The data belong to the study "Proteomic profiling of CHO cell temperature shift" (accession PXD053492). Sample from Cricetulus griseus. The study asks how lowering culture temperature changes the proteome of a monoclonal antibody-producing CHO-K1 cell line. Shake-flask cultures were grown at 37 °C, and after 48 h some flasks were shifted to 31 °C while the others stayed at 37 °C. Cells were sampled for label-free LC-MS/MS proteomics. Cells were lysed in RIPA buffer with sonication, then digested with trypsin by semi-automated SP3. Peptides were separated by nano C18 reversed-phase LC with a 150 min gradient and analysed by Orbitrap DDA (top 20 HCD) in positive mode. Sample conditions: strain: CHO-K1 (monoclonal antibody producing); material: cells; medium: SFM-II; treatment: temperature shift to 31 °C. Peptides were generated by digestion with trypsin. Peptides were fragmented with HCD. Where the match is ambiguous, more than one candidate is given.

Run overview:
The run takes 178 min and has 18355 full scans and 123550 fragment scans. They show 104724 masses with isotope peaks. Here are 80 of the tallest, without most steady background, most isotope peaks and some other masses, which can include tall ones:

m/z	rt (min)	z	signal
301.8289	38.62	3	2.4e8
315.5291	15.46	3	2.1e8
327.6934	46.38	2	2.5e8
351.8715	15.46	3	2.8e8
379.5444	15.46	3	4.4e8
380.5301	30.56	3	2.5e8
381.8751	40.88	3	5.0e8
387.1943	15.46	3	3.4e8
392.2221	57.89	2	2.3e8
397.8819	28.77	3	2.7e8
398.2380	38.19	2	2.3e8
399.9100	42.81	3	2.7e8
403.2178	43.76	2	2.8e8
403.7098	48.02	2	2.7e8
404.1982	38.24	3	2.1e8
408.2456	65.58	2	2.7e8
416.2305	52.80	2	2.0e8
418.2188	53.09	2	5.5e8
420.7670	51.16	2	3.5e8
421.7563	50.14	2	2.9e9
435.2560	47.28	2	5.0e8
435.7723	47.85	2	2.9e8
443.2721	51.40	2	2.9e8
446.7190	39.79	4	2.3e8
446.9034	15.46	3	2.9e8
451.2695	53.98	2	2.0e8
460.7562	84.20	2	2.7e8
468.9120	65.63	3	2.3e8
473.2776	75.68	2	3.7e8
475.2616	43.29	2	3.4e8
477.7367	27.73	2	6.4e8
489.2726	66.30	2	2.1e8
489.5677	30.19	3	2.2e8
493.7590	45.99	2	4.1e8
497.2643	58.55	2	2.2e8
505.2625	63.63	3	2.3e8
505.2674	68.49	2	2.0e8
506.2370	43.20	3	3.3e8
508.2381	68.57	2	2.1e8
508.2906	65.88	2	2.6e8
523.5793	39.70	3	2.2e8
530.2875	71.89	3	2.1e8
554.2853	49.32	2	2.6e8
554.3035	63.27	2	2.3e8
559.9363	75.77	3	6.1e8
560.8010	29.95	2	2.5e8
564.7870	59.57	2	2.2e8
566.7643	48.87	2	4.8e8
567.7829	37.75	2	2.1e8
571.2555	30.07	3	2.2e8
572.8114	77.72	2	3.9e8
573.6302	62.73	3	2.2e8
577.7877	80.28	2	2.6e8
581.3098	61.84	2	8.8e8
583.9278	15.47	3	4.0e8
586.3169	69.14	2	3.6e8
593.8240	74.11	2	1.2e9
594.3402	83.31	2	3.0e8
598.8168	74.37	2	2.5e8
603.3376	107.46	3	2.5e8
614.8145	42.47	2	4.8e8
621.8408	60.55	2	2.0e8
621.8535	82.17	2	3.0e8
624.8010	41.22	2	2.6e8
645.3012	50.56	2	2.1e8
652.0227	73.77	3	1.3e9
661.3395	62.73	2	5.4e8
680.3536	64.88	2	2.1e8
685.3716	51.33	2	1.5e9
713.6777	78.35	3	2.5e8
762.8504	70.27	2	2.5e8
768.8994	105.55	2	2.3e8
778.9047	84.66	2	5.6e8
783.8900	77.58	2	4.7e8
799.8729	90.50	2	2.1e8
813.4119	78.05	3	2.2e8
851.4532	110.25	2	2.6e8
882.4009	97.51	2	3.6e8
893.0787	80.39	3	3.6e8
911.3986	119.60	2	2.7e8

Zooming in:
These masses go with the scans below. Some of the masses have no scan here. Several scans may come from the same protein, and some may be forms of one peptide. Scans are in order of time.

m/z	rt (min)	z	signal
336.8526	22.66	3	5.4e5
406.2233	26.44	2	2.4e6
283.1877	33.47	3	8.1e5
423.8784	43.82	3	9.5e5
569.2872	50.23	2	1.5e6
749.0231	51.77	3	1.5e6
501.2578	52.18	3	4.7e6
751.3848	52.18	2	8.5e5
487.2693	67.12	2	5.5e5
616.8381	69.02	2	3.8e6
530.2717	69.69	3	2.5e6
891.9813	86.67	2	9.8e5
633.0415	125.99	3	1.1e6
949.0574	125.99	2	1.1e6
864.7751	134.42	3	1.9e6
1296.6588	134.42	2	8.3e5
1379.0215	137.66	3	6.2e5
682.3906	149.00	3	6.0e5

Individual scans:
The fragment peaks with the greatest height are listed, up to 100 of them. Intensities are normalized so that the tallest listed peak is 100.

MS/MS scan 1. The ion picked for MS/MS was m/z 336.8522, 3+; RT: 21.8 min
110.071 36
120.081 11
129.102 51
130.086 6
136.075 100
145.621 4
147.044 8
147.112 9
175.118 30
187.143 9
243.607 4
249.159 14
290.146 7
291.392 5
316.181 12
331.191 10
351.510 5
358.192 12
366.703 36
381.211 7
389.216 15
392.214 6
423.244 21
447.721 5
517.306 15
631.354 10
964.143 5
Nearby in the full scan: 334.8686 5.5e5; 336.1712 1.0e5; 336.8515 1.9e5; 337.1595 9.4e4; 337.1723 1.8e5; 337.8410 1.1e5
Marked peaks:
175.12 → y1
290.15 → y2
389.22 → y3
517.31 → y4
631.35 → y5
316.18 → y5^2
366.70 → y6^2
423.24 → y7^2
358.19 → y6-NH3^2
249.16 → a2
136.08 → Y immonium
Best candidate: YLTNKVDR (0.99)
Source protein: Phosphoribosylformylglycinamidine synthase (Pfas, A0A8C2QDY9)

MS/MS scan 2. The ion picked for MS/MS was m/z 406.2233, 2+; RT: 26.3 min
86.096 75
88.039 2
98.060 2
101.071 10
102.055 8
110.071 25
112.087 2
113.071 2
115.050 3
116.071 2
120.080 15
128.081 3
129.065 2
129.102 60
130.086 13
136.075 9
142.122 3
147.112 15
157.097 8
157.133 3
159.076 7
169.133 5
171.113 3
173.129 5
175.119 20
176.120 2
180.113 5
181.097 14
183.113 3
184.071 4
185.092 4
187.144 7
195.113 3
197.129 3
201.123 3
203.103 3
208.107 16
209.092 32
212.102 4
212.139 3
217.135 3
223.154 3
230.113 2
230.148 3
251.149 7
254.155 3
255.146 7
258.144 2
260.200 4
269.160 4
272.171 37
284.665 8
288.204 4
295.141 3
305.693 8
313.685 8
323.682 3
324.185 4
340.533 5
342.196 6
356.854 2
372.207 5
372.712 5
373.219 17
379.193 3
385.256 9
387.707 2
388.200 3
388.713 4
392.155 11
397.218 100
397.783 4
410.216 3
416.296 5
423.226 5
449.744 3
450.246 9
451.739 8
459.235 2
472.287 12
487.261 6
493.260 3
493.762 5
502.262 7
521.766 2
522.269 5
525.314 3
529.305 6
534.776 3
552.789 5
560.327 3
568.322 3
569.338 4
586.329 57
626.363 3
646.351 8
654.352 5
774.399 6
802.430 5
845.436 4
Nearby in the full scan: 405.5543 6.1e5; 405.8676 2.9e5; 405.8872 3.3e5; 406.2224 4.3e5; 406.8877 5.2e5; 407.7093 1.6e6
Marked peaks:
175.12 → y1
272.17 → y2
385.26 → y3
472.29 → y4
529.31 → y5
586.33 → y6
342.20 → y7^2
568.32 → y6-H2O
284.67 → y6-H2O^2
208.11 → b2-H2O
209.09 → b2-NH3
522.27 → b6-H2O
101.07 → a1
255.15 → a3
397.22 → precursor-H2O^2
115.05 → internal-GG
173.13 → internal-SI-CO
183.11 → internal-SI-H2O
201.12 → internal-SI
212.10 → internal-PGG
258.14 → internal-GSI
86.10 → L/I immonium
112.09 → R-NH3 immonium
176.12 → y1 isotope
Best candidate: QPGGSIPR (0.99)
Source protein: Phosphoribosylformylglycinamidine synthase (Pfas, A0A8C2QDY9)

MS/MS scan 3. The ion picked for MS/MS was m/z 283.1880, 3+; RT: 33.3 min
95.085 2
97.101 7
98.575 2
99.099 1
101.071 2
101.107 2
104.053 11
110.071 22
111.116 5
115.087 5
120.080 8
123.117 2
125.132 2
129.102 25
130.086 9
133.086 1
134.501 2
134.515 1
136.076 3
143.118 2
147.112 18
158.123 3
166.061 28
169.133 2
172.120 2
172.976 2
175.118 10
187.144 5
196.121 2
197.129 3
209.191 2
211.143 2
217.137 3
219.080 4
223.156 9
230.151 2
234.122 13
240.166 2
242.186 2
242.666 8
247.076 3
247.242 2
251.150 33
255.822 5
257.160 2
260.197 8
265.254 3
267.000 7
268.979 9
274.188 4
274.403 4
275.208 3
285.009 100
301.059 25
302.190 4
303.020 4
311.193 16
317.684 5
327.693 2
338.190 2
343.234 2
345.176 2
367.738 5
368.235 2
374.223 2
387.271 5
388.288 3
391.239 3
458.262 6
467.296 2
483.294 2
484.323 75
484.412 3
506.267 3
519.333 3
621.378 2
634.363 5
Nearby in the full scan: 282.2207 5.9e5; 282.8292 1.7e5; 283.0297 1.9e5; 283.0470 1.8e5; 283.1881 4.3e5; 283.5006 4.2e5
Marked peaks:
175.12 → y1
274.19 → y2
387.27 → y3
484.32 → y4
242.67 → y4^2
621.38 → y5
311.19 → y5^2
367.74 → y6^2
257.16 → y2-NH3
467.30 → y4-NH3
110.07 → H immonium
Best candidate: IIHPIVR (0.99)
Source protein: Serine/threonine-protein kinase mTOR (Mtor, A0A9J7F8T9)
Probable second peptide in the scan: TIKDMLK (3+), giving y1 147.11, y2 260.20, b3 343.23, y3 391.24, b4 458.26, y4 506.27

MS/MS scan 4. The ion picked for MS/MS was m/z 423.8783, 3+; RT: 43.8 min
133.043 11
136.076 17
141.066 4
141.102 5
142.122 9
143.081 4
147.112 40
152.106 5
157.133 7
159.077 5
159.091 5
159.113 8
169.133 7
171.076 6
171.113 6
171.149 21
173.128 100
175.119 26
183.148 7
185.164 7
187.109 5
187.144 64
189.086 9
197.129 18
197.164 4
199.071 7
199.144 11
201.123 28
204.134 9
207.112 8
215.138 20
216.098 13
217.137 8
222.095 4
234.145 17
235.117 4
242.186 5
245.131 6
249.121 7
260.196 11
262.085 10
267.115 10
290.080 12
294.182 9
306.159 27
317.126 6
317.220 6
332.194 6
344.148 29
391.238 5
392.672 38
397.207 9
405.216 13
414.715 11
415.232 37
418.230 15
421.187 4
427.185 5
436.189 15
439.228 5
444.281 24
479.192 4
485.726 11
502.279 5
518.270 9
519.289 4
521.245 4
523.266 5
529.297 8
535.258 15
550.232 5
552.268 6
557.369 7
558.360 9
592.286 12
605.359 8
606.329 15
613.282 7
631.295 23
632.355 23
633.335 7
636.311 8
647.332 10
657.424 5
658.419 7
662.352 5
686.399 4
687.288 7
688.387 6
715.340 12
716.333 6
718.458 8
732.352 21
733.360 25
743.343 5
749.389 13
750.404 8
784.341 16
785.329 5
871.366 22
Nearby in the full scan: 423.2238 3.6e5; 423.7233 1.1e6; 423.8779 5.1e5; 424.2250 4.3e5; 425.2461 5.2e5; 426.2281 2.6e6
Marked peaks:
175.12 → y1
306.16 → y2
421.19 → y3
550.23 → y4
687.29 → y5
344.15 → y5^2
784.34 → y6
392.67 → y6^2
871.37 → y7
436.19 → y7^2
485.73 → y8^2
535.26 → y9^2
201.12 → b2
427.19 → y7-H2O^2
173.13 → a2
479.19 → internal-PHED
Best candidate: SLVVSPHEDMR (0.99)
Source protein: Serine/threonine-protein kinase mTOR (Mtor, A0A9J7F8T9)

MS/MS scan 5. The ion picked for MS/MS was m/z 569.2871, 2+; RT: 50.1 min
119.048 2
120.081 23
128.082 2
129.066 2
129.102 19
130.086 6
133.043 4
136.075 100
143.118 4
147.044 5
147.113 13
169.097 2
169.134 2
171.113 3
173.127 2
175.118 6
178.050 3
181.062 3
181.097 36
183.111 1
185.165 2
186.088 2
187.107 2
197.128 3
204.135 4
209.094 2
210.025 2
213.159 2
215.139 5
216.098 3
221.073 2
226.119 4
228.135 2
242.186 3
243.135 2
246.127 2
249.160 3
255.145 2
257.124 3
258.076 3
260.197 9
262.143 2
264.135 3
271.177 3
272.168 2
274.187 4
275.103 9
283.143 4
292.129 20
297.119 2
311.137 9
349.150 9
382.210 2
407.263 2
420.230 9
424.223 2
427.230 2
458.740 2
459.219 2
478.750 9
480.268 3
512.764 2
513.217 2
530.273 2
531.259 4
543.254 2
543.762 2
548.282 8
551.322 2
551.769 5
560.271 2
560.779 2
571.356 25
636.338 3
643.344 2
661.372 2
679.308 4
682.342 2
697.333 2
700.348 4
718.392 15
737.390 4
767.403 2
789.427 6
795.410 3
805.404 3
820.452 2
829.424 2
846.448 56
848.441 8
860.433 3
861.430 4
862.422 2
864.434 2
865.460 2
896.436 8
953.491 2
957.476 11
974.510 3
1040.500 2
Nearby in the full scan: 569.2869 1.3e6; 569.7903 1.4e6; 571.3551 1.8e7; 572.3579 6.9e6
Marked peaks:
147.11 → y1
260.20 → y2
420.23 → y3
548.28 → y4
661.37 → y5
718.39 → y6
789.43 → y7
846.45 → y8
974.51 → y9
292.13 → b2
349.15 → b3
129.10 → y1-H2O
130.09 → y1-NH3
242.19 → y2-H2O
530.27 → y4-H2O
531.26 → y4-NH3
829.42 → y8-NH3
957.48 → y9-NH3
275.10 → b2-NH3
700.35 → b7-H2O
264.14 → a2
560.78 → precursor-NH3^2
129.07 → internal-GA
143.12 → internal-GL-CO
171.11 → internal-GL
186.09 → internal-QG
257.12 → internal-QGA
133.04 → C(cam) immonium
136.08 → Y immonium
Best candidate: YQGAGLQC[Carbamidomethyl]LK (0.99)
Source protein: Phosphoribosylformylglycinamidine synthase (Pfas, A0A8C2QDY9)

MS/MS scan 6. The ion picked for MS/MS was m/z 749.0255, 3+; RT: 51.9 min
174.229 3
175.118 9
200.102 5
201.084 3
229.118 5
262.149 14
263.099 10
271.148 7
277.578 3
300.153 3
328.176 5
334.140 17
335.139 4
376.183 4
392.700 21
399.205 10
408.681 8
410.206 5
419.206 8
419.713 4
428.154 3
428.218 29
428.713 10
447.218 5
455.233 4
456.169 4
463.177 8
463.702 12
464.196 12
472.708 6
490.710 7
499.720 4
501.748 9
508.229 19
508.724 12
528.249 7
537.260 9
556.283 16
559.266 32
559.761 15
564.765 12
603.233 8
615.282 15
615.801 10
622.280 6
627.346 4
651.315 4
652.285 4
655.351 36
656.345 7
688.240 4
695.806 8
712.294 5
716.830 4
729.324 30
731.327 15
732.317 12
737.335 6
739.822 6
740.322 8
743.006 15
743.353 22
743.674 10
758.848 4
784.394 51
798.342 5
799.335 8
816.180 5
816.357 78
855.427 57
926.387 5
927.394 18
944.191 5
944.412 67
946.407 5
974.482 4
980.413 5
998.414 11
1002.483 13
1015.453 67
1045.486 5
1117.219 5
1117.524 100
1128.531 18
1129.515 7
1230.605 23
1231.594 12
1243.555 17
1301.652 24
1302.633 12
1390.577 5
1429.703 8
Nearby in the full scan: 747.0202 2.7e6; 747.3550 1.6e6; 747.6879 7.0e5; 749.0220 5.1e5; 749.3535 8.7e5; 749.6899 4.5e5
Marked peaks:
175.12 → y1
262.15 → y2
399.21 → y3
528.25 → y4
615.28 → y5
729.32 → y6
816.36 → y7
408.68 → y7^2
944.41 → y8
472.71 → y8^2
1015.45 → y9
508.23 → y9^2
1128.53 → y10
564.77 → y10^2
1243.56 → y11
622.28 → y11^2
695.81 → y12^2
731.33 → y13^2
271.15 → b2
455.23 → b4
556.28 → b5
655.35 → b6
328.18 → b6^2
784.39 → b7
392.70 → b7^2
855.43 → b8
428.22 → b8^2
1002.48 → b9
501.75 → b9^2
1117.52 → b10
559.27 → b10^2
1230.61 → b11
615.80 → b11^2
1301.65 → b12
651.32 → b12^2
1429.70 → b13
712.29 → y6-NH3
798.34 → y7-H2O
799.34 → y7-NH3
926.39 → y8-H2O
927.39 → y8-NH3
463.70 → y8-H2O^2
464.20 → y8-NH3^2
998.41 → y9-NH3
499.72 → y9-NH3^2
419.21 → b8-H2O^2
419.71 → b8-NH3^2
743.01 → precursor-H2O^3
743.35 → precursor-NH3^3
200.10 → internal-AQ
201.08 → internal-EA
229.12 → internal-VE
263.10 → internal-FD
300.15 → internal-VEA
334.14 → internal-AFD
376.18 → internal-FDL
447.22 → internal-VEAF
463.18 → internal-EAFD
Best candidate: RNPSTVEAFDLAQSNSEHSR (0.99)
Source protein: Phosphoribosylformylglycinamidine synthase (Pfas, A0A8C2QDY9)

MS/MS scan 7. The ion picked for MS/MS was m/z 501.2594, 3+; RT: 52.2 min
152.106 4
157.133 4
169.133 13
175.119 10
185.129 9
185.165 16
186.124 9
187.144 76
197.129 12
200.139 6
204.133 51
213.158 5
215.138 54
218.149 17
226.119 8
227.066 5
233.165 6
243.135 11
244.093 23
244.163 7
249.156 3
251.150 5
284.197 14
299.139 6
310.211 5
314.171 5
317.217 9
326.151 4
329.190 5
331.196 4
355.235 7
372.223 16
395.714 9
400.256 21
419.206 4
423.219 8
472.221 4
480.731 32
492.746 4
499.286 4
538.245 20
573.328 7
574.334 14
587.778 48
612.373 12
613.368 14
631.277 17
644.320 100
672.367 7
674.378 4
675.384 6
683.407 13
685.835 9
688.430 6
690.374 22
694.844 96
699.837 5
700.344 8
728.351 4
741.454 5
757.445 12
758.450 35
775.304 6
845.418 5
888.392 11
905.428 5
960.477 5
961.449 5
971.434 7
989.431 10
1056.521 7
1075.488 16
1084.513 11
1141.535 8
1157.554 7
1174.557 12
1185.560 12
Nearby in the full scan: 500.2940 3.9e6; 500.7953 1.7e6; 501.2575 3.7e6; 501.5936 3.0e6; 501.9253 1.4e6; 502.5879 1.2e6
Marked peaks:
204.13 → y2
152.11 → y3^2
400.26 → y4
845.42 → y7
423.22 → y7^2
480.73 → y8^2
1075.49 → y9
538.25 → y9^2
1174.56 → y10
587.78 → y10^2
644.32 → y11^2
694.84 → y12^2
215.14 → b2
186.12 → y2-H2O
472.22 → y8-NH3^2
685.84 → y12-H2O^2
197.13 → b2-H2O
310.21 → b3-H2O
1084.51 → b9-H2O
187.14 → a2
185.17 → internal-LV-CO
213.16 → internal-LV
Best candidate: ITLVDDREC[Carbamidomethyl]PVGK (0.99)
Source protein: Phosphoribosylformylglycinamidine synthase (Pfas, A0A8C2QDY9)
Probable second peptide in the scan: KAEIGIAMGSGTAVAK (3+), giving b2 200.14, y2 218.15, y3 317.22, b5 499.29, b6 612.37, b7 683.41, y8 690.37

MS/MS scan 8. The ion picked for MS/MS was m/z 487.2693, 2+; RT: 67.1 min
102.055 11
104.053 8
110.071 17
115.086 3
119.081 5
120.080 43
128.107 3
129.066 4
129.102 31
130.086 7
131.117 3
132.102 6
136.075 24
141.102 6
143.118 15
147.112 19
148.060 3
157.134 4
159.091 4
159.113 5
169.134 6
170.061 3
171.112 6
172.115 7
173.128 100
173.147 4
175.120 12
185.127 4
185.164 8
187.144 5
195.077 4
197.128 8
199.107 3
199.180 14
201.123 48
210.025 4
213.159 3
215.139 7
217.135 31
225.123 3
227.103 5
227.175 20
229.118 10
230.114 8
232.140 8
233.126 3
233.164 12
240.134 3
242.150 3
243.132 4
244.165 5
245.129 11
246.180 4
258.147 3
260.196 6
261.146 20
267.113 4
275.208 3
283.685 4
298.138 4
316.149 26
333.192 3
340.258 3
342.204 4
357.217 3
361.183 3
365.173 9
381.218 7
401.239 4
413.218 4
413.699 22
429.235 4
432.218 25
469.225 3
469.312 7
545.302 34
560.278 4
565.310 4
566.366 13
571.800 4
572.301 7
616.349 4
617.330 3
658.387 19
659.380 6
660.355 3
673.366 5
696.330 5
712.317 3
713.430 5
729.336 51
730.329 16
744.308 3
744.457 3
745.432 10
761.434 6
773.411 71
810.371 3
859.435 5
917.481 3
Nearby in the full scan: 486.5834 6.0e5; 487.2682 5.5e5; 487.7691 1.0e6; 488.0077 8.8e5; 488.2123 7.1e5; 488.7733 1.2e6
Marked peaks:
175.12 → y1
232.14 → y2
361.18 → y3
432.22 → y4
545.30 → y5
658.39 → y6
773.41 → y7
201.12 → b2
316.15 → b3
429.24 → b4
298.14 → b3-H2O
173.13 → a2
401.24 → a4
342.20 → internal-IDI
102.06 → E immonium
Best candidate: SIDILAEGR (0.99)
Source protein: Phosphoribosylformylglycinamidine synthase (Pfas, A0A8C2QDY9)

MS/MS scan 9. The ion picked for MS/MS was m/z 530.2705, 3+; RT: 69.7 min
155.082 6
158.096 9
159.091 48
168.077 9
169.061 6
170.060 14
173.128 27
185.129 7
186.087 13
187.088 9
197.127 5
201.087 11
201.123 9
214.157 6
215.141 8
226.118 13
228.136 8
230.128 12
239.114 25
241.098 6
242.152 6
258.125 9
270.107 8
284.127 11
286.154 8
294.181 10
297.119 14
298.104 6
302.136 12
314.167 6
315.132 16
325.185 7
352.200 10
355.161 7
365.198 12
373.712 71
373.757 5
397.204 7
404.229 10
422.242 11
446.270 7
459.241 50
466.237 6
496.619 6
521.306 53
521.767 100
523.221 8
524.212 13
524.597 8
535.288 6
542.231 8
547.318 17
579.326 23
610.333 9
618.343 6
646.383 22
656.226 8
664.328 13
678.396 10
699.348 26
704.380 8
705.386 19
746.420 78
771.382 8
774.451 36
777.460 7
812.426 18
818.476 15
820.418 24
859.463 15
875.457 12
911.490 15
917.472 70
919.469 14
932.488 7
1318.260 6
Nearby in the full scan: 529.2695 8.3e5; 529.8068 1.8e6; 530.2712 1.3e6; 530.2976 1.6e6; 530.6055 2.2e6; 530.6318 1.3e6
Marked peaks:
535.29 → y4
664.33 → y5
820.42 → y7
917.47 → y8
459.24 → y8^2
258.13 → b2
230.13 → a2
524.60 → precursor-NH3^3
159.09 → W immonium
Best candidate: WAAETLPGVEEMKK (0.90)
Source protein: Phosphoribosylformylglycinamidine synthase (Pfas, A0A8C2QDY9)

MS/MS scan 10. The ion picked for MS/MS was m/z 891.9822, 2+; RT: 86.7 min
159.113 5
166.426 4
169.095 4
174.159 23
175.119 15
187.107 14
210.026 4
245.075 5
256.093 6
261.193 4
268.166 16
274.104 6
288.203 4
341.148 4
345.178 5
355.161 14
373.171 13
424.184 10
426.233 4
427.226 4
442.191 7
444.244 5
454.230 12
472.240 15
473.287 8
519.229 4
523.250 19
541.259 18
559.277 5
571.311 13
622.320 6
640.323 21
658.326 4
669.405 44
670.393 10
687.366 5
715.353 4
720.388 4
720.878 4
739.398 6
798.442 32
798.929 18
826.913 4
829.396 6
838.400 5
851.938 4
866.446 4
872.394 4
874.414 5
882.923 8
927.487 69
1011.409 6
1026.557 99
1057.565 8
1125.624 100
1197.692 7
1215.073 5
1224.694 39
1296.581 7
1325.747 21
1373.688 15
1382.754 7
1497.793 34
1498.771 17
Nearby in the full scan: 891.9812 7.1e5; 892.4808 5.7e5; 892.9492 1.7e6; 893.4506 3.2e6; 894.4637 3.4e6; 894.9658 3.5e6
Marked peaks:
175.12 → y1
288.20 → y2
473.29 → y4
669.41 → y6
798.44 → y7
927.49 → y8
1026.56 → y9
1125.62 → y10
1224.69 → y11
1325.75 → y12
1382.75 → y13
1497.79 → y14
798.93 → y15^2
187.11 → b2
559.28 → b6
169.10 → b2-H2O
268.17 → b3-H2O
541.26 → b6-H2O
640.32 → b7-H2O
739.40 → b8-H2O
159.11 → a2
256.09 → internal-N[Deamidated]GT-H2O
274.10 → internal-N[Deamidated]GT
373.17 → internal-VN[Deamidated]GT
Best candidate: VSVN[Deamidated]GTVVVEEPVGQLR (0.99)
Source protein: Phosphoribosylformylglycinamidine synthase (Pfas, A0A8C2QDY9)

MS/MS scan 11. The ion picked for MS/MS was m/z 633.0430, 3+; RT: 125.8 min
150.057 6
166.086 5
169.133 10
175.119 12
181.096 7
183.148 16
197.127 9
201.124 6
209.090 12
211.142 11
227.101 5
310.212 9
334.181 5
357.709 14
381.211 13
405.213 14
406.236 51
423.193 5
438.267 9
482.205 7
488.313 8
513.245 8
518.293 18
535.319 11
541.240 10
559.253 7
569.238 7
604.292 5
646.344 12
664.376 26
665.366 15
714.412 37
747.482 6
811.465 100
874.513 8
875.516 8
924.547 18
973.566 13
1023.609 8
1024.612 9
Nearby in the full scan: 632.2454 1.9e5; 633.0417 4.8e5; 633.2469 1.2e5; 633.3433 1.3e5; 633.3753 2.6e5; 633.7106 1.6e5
Marked peaks:
175.12 → y1
488.31 → y4
714.41 → y6
357.71 → y6^2
811.47 → y7
406.24 → y7^2
924.55 → y8
1023.61 → y9
227.10 → b2
973.57 → b9
209.09 → b2-H2O
405.21 → b4-H2O
518.29 → b5-H2O
646.34 → b6-H2O
169.13 → internal-PV-CO
183.15 → internal-PL-CO
197.13 → internal-PV
201.12 → internal-LS
211.14 → internal-PL
310.21 → internal-PVL
438.27 → internal-PVLQ
535.32 → internal-PPVLQ
1024.61 → y9 isotope
Best candidate: EPPVLQPLVLPPELSIR (0.99)
Source protein: Phosphoribosylformylglycinamidine synthase (Pfas, A0A8C2QDY9)

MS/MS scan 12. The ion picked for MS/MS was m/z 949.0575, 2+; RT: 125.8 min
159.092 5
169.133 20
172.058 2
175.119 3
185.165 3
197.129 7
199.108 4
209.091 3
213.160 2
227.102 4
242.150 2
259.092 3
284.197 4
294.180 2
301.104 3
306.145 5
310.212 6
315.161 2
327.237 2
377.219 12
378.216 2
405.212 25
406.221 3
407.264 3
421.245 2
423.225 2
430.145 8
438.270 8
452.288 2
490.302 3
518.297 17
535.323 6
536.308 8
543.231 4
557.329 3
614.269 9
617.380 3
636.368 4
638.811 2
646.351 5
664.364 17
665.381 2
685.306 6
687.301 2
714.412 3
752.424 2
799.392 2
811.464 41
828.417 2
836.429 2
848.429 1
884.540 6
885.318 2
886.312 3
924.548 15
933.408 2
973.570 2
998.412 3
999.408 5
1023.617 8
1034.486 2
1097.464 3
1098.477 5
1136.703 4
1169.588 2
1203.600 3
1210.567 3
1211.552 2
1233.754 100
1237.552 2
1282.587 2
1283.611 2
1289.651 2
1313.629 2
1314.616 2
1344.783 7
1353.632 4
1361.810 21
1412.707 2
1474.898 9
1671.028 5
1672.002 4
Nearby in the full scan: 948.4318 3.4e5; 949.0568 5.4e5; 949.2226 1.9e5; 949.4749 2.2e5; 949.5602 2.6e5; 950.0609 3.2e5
The same neutral mass as scan 11, in a different charge state and at about the same time. The peaks in common include scan 11's b2, b9, y1, y6, y7, y8 and y9.
Marked peaks:
175.12 → y1
714.41 → y6
811.46 → y7
924.55 → y8
1023.62 → y9
1136.70 → y10
1233.75 → y11
617.38 → y11^2
1361.81 → y12
1474.90 → y13
1671.03 → y15
884.54 → y16^2
227.10 → b2
423.23 → b4
536.31 → b5
664.36 → b6
973.57 → b9
1344.78 → y12-NH3
209.09 → b2-H2O
306.15 → b3-H2O
405.21 → b4-H2O
518.30 → b5-H2O
646.35 → b6-H2O
199.11 → a2
636.37 → a6
169.13 → internal-PV-CO
185.17 → internal-VL-CO
197.13 → internal-PV
213.16 → internal-VL
242.15 → internal-LQ
294.18 → internal-PPV
310.21 → internal-PVL
407.26 → internal-PPVL
438.27 → internal-PVLQ
452.29 → internal-LQPL
535.32 → internal-PPVLQ
Best candidate: EPPVLQPLVLPPELSIR (0.99)
Source protein: Phosphoribosylformylglycinamidine synthase (Pfas, A0A8C2QDY9)

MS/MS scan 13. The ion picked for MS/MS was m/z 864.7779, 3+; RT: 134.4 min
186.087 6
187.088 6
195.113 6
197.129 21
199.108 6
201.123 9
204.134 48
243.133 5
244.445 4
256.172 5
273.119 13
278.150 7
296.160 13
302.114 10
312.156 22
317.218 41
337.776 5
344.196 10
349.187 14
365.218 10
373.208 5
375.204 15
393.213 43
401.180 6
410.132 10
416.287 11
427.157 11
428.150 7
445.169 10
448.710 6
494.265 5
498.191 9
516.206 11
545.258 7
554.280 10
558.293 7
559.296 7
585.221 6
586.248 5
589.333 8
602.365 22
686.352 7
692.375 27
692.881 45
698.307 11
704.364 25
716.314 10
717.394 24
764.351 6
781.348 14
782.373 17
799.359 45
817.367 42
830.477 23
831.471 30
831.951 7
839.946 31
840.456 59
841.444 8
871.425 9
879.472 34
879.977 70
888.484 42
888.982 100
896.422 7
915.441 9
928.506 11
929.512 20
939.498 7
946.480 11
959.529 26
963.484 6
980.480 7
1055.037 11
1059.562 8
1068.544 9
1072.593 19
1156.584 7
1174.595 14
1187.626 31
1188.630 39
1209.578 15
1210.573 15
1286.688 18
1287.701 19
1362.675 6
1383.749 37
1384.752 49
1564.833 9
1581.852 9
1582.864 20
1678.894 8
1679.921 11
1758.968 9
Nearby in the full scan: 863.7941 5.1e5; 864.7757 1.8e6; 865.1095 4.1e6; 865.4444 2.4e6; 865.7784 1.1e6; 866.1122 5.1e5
Marked peaks:
204.13 → y2
317.22 → y3
416.29 → y4
602.37 → y5
717.39 → y6
830.48 → y7
959.53 → y8
1072.59 → y9
1187.63 → y10
1286.69 → y11
1383.75 → y12
692.38 → y12^2
1581.85 → y14
1678.89 → y15
839.95 → y15^2
888.48 → y16^2
273.12 → b3
445.17 → b5
516.21 → b6
716.31 → b8
817.37 → b9
1209.58 → b13
1564.83 → y14-NH3
879.47 → y16-H2O^2
879.98 → y16-NH3^2
427.16 → b5-H2O
498.19 → b6-H2O
585.22 → b7-H2O
698.31 → b8-H2O
799.36 → b9-H2O
896.42 → b10-H2O
186.09 → internal-GQ
195.11 → internal-PP
197.13 → internal-PV
199.11 → internal-TP
201.12 → internal-SL
243.13 → internal-LE
278.15 → internal-TPP-H2O
296.16 → internal-TPP
302.11 → internal-DW
312.16 → internal-PVD
373.21 → internal-ASLT
393.21 → internal-TPPP
401.18 → internal-DWV
554.28 → internal-PVDLE
589.33 → internal-PPPTPV
692.88 → y12^2 isotope
1188.63 → y10 isotope
1210.57 → b13 isotope
1287.70 → y11 isotope
1384.75 → y12 isotope
Best candidate: SGQGDASLTPPPTPVDLELDWVLGK (0.99)
Source protein: Phosphoribosylformylglycinamidine synthase (Pfas, A0A8C2QDY9)

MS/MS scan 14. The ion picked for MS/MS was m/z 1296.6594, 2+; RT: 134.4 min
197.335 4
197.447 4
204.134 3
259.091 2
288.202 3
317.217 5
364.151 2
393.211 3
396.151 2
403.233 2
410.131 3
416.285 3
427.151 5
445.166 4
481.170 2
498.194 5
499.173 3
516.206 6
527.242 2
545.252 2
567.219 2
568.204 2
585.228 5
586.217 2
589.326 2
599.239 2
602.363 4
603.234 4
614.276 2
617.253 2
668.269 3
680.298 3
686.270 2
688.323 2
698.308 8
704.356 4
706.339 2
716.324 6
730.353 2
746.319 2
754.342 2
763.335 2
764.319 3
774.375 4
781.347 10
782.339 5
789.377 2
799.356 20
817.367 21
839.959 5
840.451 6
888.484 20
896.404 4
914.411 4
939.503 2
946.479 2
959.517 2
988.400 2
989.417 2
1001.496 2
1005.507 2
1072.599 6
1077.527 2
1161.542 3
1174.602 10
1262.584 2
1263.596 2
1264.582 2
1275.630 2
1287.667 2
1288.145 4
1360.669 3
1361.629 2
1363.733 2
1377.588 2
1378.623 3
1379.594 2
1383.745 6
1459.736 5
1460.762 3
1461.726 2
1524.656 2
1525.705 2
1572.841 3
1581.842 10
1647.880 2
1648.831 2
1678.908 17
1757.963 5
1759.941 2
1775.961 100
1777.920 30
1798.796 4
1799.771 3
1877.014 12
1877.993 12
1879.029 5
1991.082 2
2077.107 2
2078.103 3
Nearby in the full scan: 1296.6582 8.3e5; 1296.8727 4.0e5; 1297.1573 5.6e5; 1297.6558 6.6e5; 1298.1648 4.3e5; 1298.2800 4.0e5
Same neutral mass as scan 13, in a different charge state and at about the same time. Recurring here: that scan's y5, y8, y9, y12, y14, y15, y15^2 and y16^2.
Marked peaks:
204.13 → y2
317.22 → y3
416.29 → y4
602.36 → y5
959.52 → y8
1072.60 → y9
1383.75 → y12
1581.84 → y14
1678.91 → y15
839.96 → y15^2
1775.96 → y16
888.48 → y16^2
1877.01 → y17
2077.11 → y19
445.17 → b5
516.21 → b6
603.23 → b7
716.32 → b8
817.37 → b9
914.41 → b10
1757.96 → y16-H2O
427.15 → b5-H2O
498.19 → b6-H2O
499.17 → b6-NH3
585.23 → b7-H2O
586.22 → b7-NH3
698.31 → b8-H2O
799.36 → b9-H2O
896.40 → b10-H2O
688.32 → a8
789.38 → a9
1287.67 → precursor-H2O^2
1288.15 → precursor-NH3^2
393.21 → internal-TPPP
2078.10 → y19 isotope
Best candidate: SGQGDASLTPPPTPVDLELDWVLGK (0.99)
Source protein: Phosphoribosylformylglycinamidine synthase (Pfas, A0A8C2QDY9)

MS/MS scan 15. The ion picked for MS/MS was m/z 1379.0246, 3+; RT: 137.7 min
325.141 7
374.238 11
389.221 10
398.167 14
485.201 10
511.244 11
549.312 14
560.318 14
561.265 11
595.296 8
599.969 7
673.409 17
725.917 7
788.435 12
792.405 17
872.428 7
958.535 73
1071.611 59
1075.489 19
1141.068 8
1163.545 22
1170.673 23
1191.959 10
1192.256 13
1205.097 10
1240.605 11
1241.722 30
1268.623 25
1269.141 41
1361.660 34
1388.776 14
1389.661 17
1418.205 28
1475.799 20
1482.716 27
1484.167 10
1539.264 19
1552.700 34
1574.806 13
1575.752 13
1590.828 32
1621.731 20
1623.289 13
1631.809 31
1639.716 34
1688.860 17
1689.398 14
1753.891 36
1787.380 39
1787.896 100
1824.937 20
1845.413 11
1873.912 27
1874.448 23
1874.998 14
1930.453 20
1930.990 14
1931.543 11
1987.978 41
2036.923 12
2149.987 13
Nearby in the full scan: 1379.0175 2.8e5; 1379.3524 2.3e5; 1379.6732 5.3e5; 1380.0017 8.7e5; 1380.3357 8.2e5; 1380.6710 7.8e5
Marked peaks:
549.31 → y4
792.41 → y6
1268.62 → y22^2
1361.66 → y23^2
1418.21 → y24^2
1482.72 → y25^2
1539.26 → y26^2
1574.81 → y27^2
1688.86 → y29^2
1787.90 → y31^2
1845.41 → y32^2
1873.91 → y33^2
1930.45 → y34^2
389.22 → b3
561.27 → b5
1623.29 → y28-H2O^2
Best candidate: FQLGDPTLN[Deamidated]ALEIWGAEYQESNALLLRPSDQDFLNR (0.50); or FQLGDPTLNALEIWGAEYQESNALLLRPSDQDFLNR via the M+1 peak (0.05)
Source protein: Phosphoribosylformylglycinamidine synthase (Pfas, A0A8C2QDY9), if the peptide is right

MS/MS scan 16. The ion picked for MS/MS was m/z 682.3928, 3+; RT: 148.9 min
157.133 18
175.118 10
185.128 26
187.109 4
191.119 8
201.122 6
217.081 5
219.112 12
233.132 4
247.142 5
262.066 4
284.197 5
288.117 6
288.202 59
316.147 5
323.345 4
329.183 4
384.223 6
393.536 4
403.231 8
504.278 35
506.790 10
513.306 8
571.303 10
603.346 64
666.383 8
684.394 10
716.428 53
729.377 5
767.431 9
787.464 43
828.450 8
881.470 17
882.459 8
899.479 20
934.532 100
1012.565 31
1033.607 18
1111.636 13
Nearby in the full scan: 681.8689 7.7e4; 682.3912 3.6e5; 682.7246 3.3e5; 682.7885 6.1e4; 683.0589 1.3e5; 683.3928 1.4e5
Marked peaks:
175.12 → y1
288.20 → y2
403.23 → y3
504.28 → y4
603.35 → y5
716.43 → y6
787.46 → y7
934.53 → y8
1033.61 → y9
185.13 → b2
284.20 → b3
571.30 → b6
684.39 → b7
899.48 → b9
1012.57 → b10
1111.64 → b11
666.38 → b7-H2O
767.43 → b8-H2O
881.47 → b9-H2O
882.46 → b9-NH3
157.13 → a2
187.11 → internal-VS
191.12 → internal-FA-CO
201.12 → internal-VT
217.08 → internal-SE
219.11 → internal-FA
247.14 → internal-VF
288.12 → internal-SEA
329.18 → internal-LTN
Best candidate: LAVSEALTNLVFALVTDLR (0.99)
Source protein: Phosphoribosylformylglycinamidine synthase (Pfas, A0A8C2QDY9)

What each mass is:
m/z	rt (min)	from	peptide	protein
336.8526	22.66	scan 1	YLTNKVDR	Pfas
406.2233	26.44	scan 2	QPGGSIPR	Pfas
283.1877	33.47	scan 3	IIHPIVR	Mtor
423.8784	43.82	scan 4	SLVVSPHEDMR	Mtor
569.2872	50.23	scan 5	YQGAGLQC[Carbamidomethyl]LK	Pfas
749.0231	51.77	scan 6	RNPSTVEAFDLAQSNSEHSR	Pfas
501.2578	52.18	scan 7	ITLVDDREC[Carbamidomethyl]PVGK	Pfas
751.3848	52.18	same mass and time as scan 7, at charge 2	ITLVDDREC[Carbamidomethyl]PVGK	Pfas
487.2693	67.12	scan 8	SIDILAEGR	Pfas
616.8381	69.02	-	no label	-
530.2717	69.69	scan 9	WAAETLPGVEEMKK	Pfas
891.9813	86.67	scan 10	VSVN[Deamidated]GTVVVEEPVGQLR	Pfas
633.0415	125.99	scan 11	EPPVLQPLVLPPELSIR	Pfas
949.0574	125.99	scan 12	EPPVLQPLVLPPELSIR	Pfas
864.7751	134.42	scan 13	SGQGDASLTPPPTPVDLELDWVLGK	Pfas
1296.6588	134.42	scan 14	SGQGDASLTPPPTPVDLELDWVLGK	Pfas
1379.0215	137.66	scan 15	FQLGDPTLN[Deamidated]ALEIWGAEYQESNALLLRPSDQDFLNR (uncertain)	Pfas, if the peptide is right
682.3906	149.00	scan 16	LAVSEALTNLVFALVTDLR	Pfas

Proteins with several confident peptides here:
- Scans 1, 2, 5, 6, 7, 8, 9, 10, 11, 12, 13, 14 and 16: 11 peptides of Phosphoribosylformylglycinamidine synthase (Pfas, A0A8C2QDY9). These scans cover residues 46-59, 173-181, 212-231, 598-635, 646-662, 679-686, 742-760, 968-977, 992-1008 and 1057-1064 of its 1338 residues. Scan 15 may belong here too.
- Scans 3 and 4: 2 peptides of Serine/threonine-protein kinase mTOR (Mtor, A0A9J7F8T9). These scans cover residues 1155-1161 and 1641-1651 of its 2549 residues.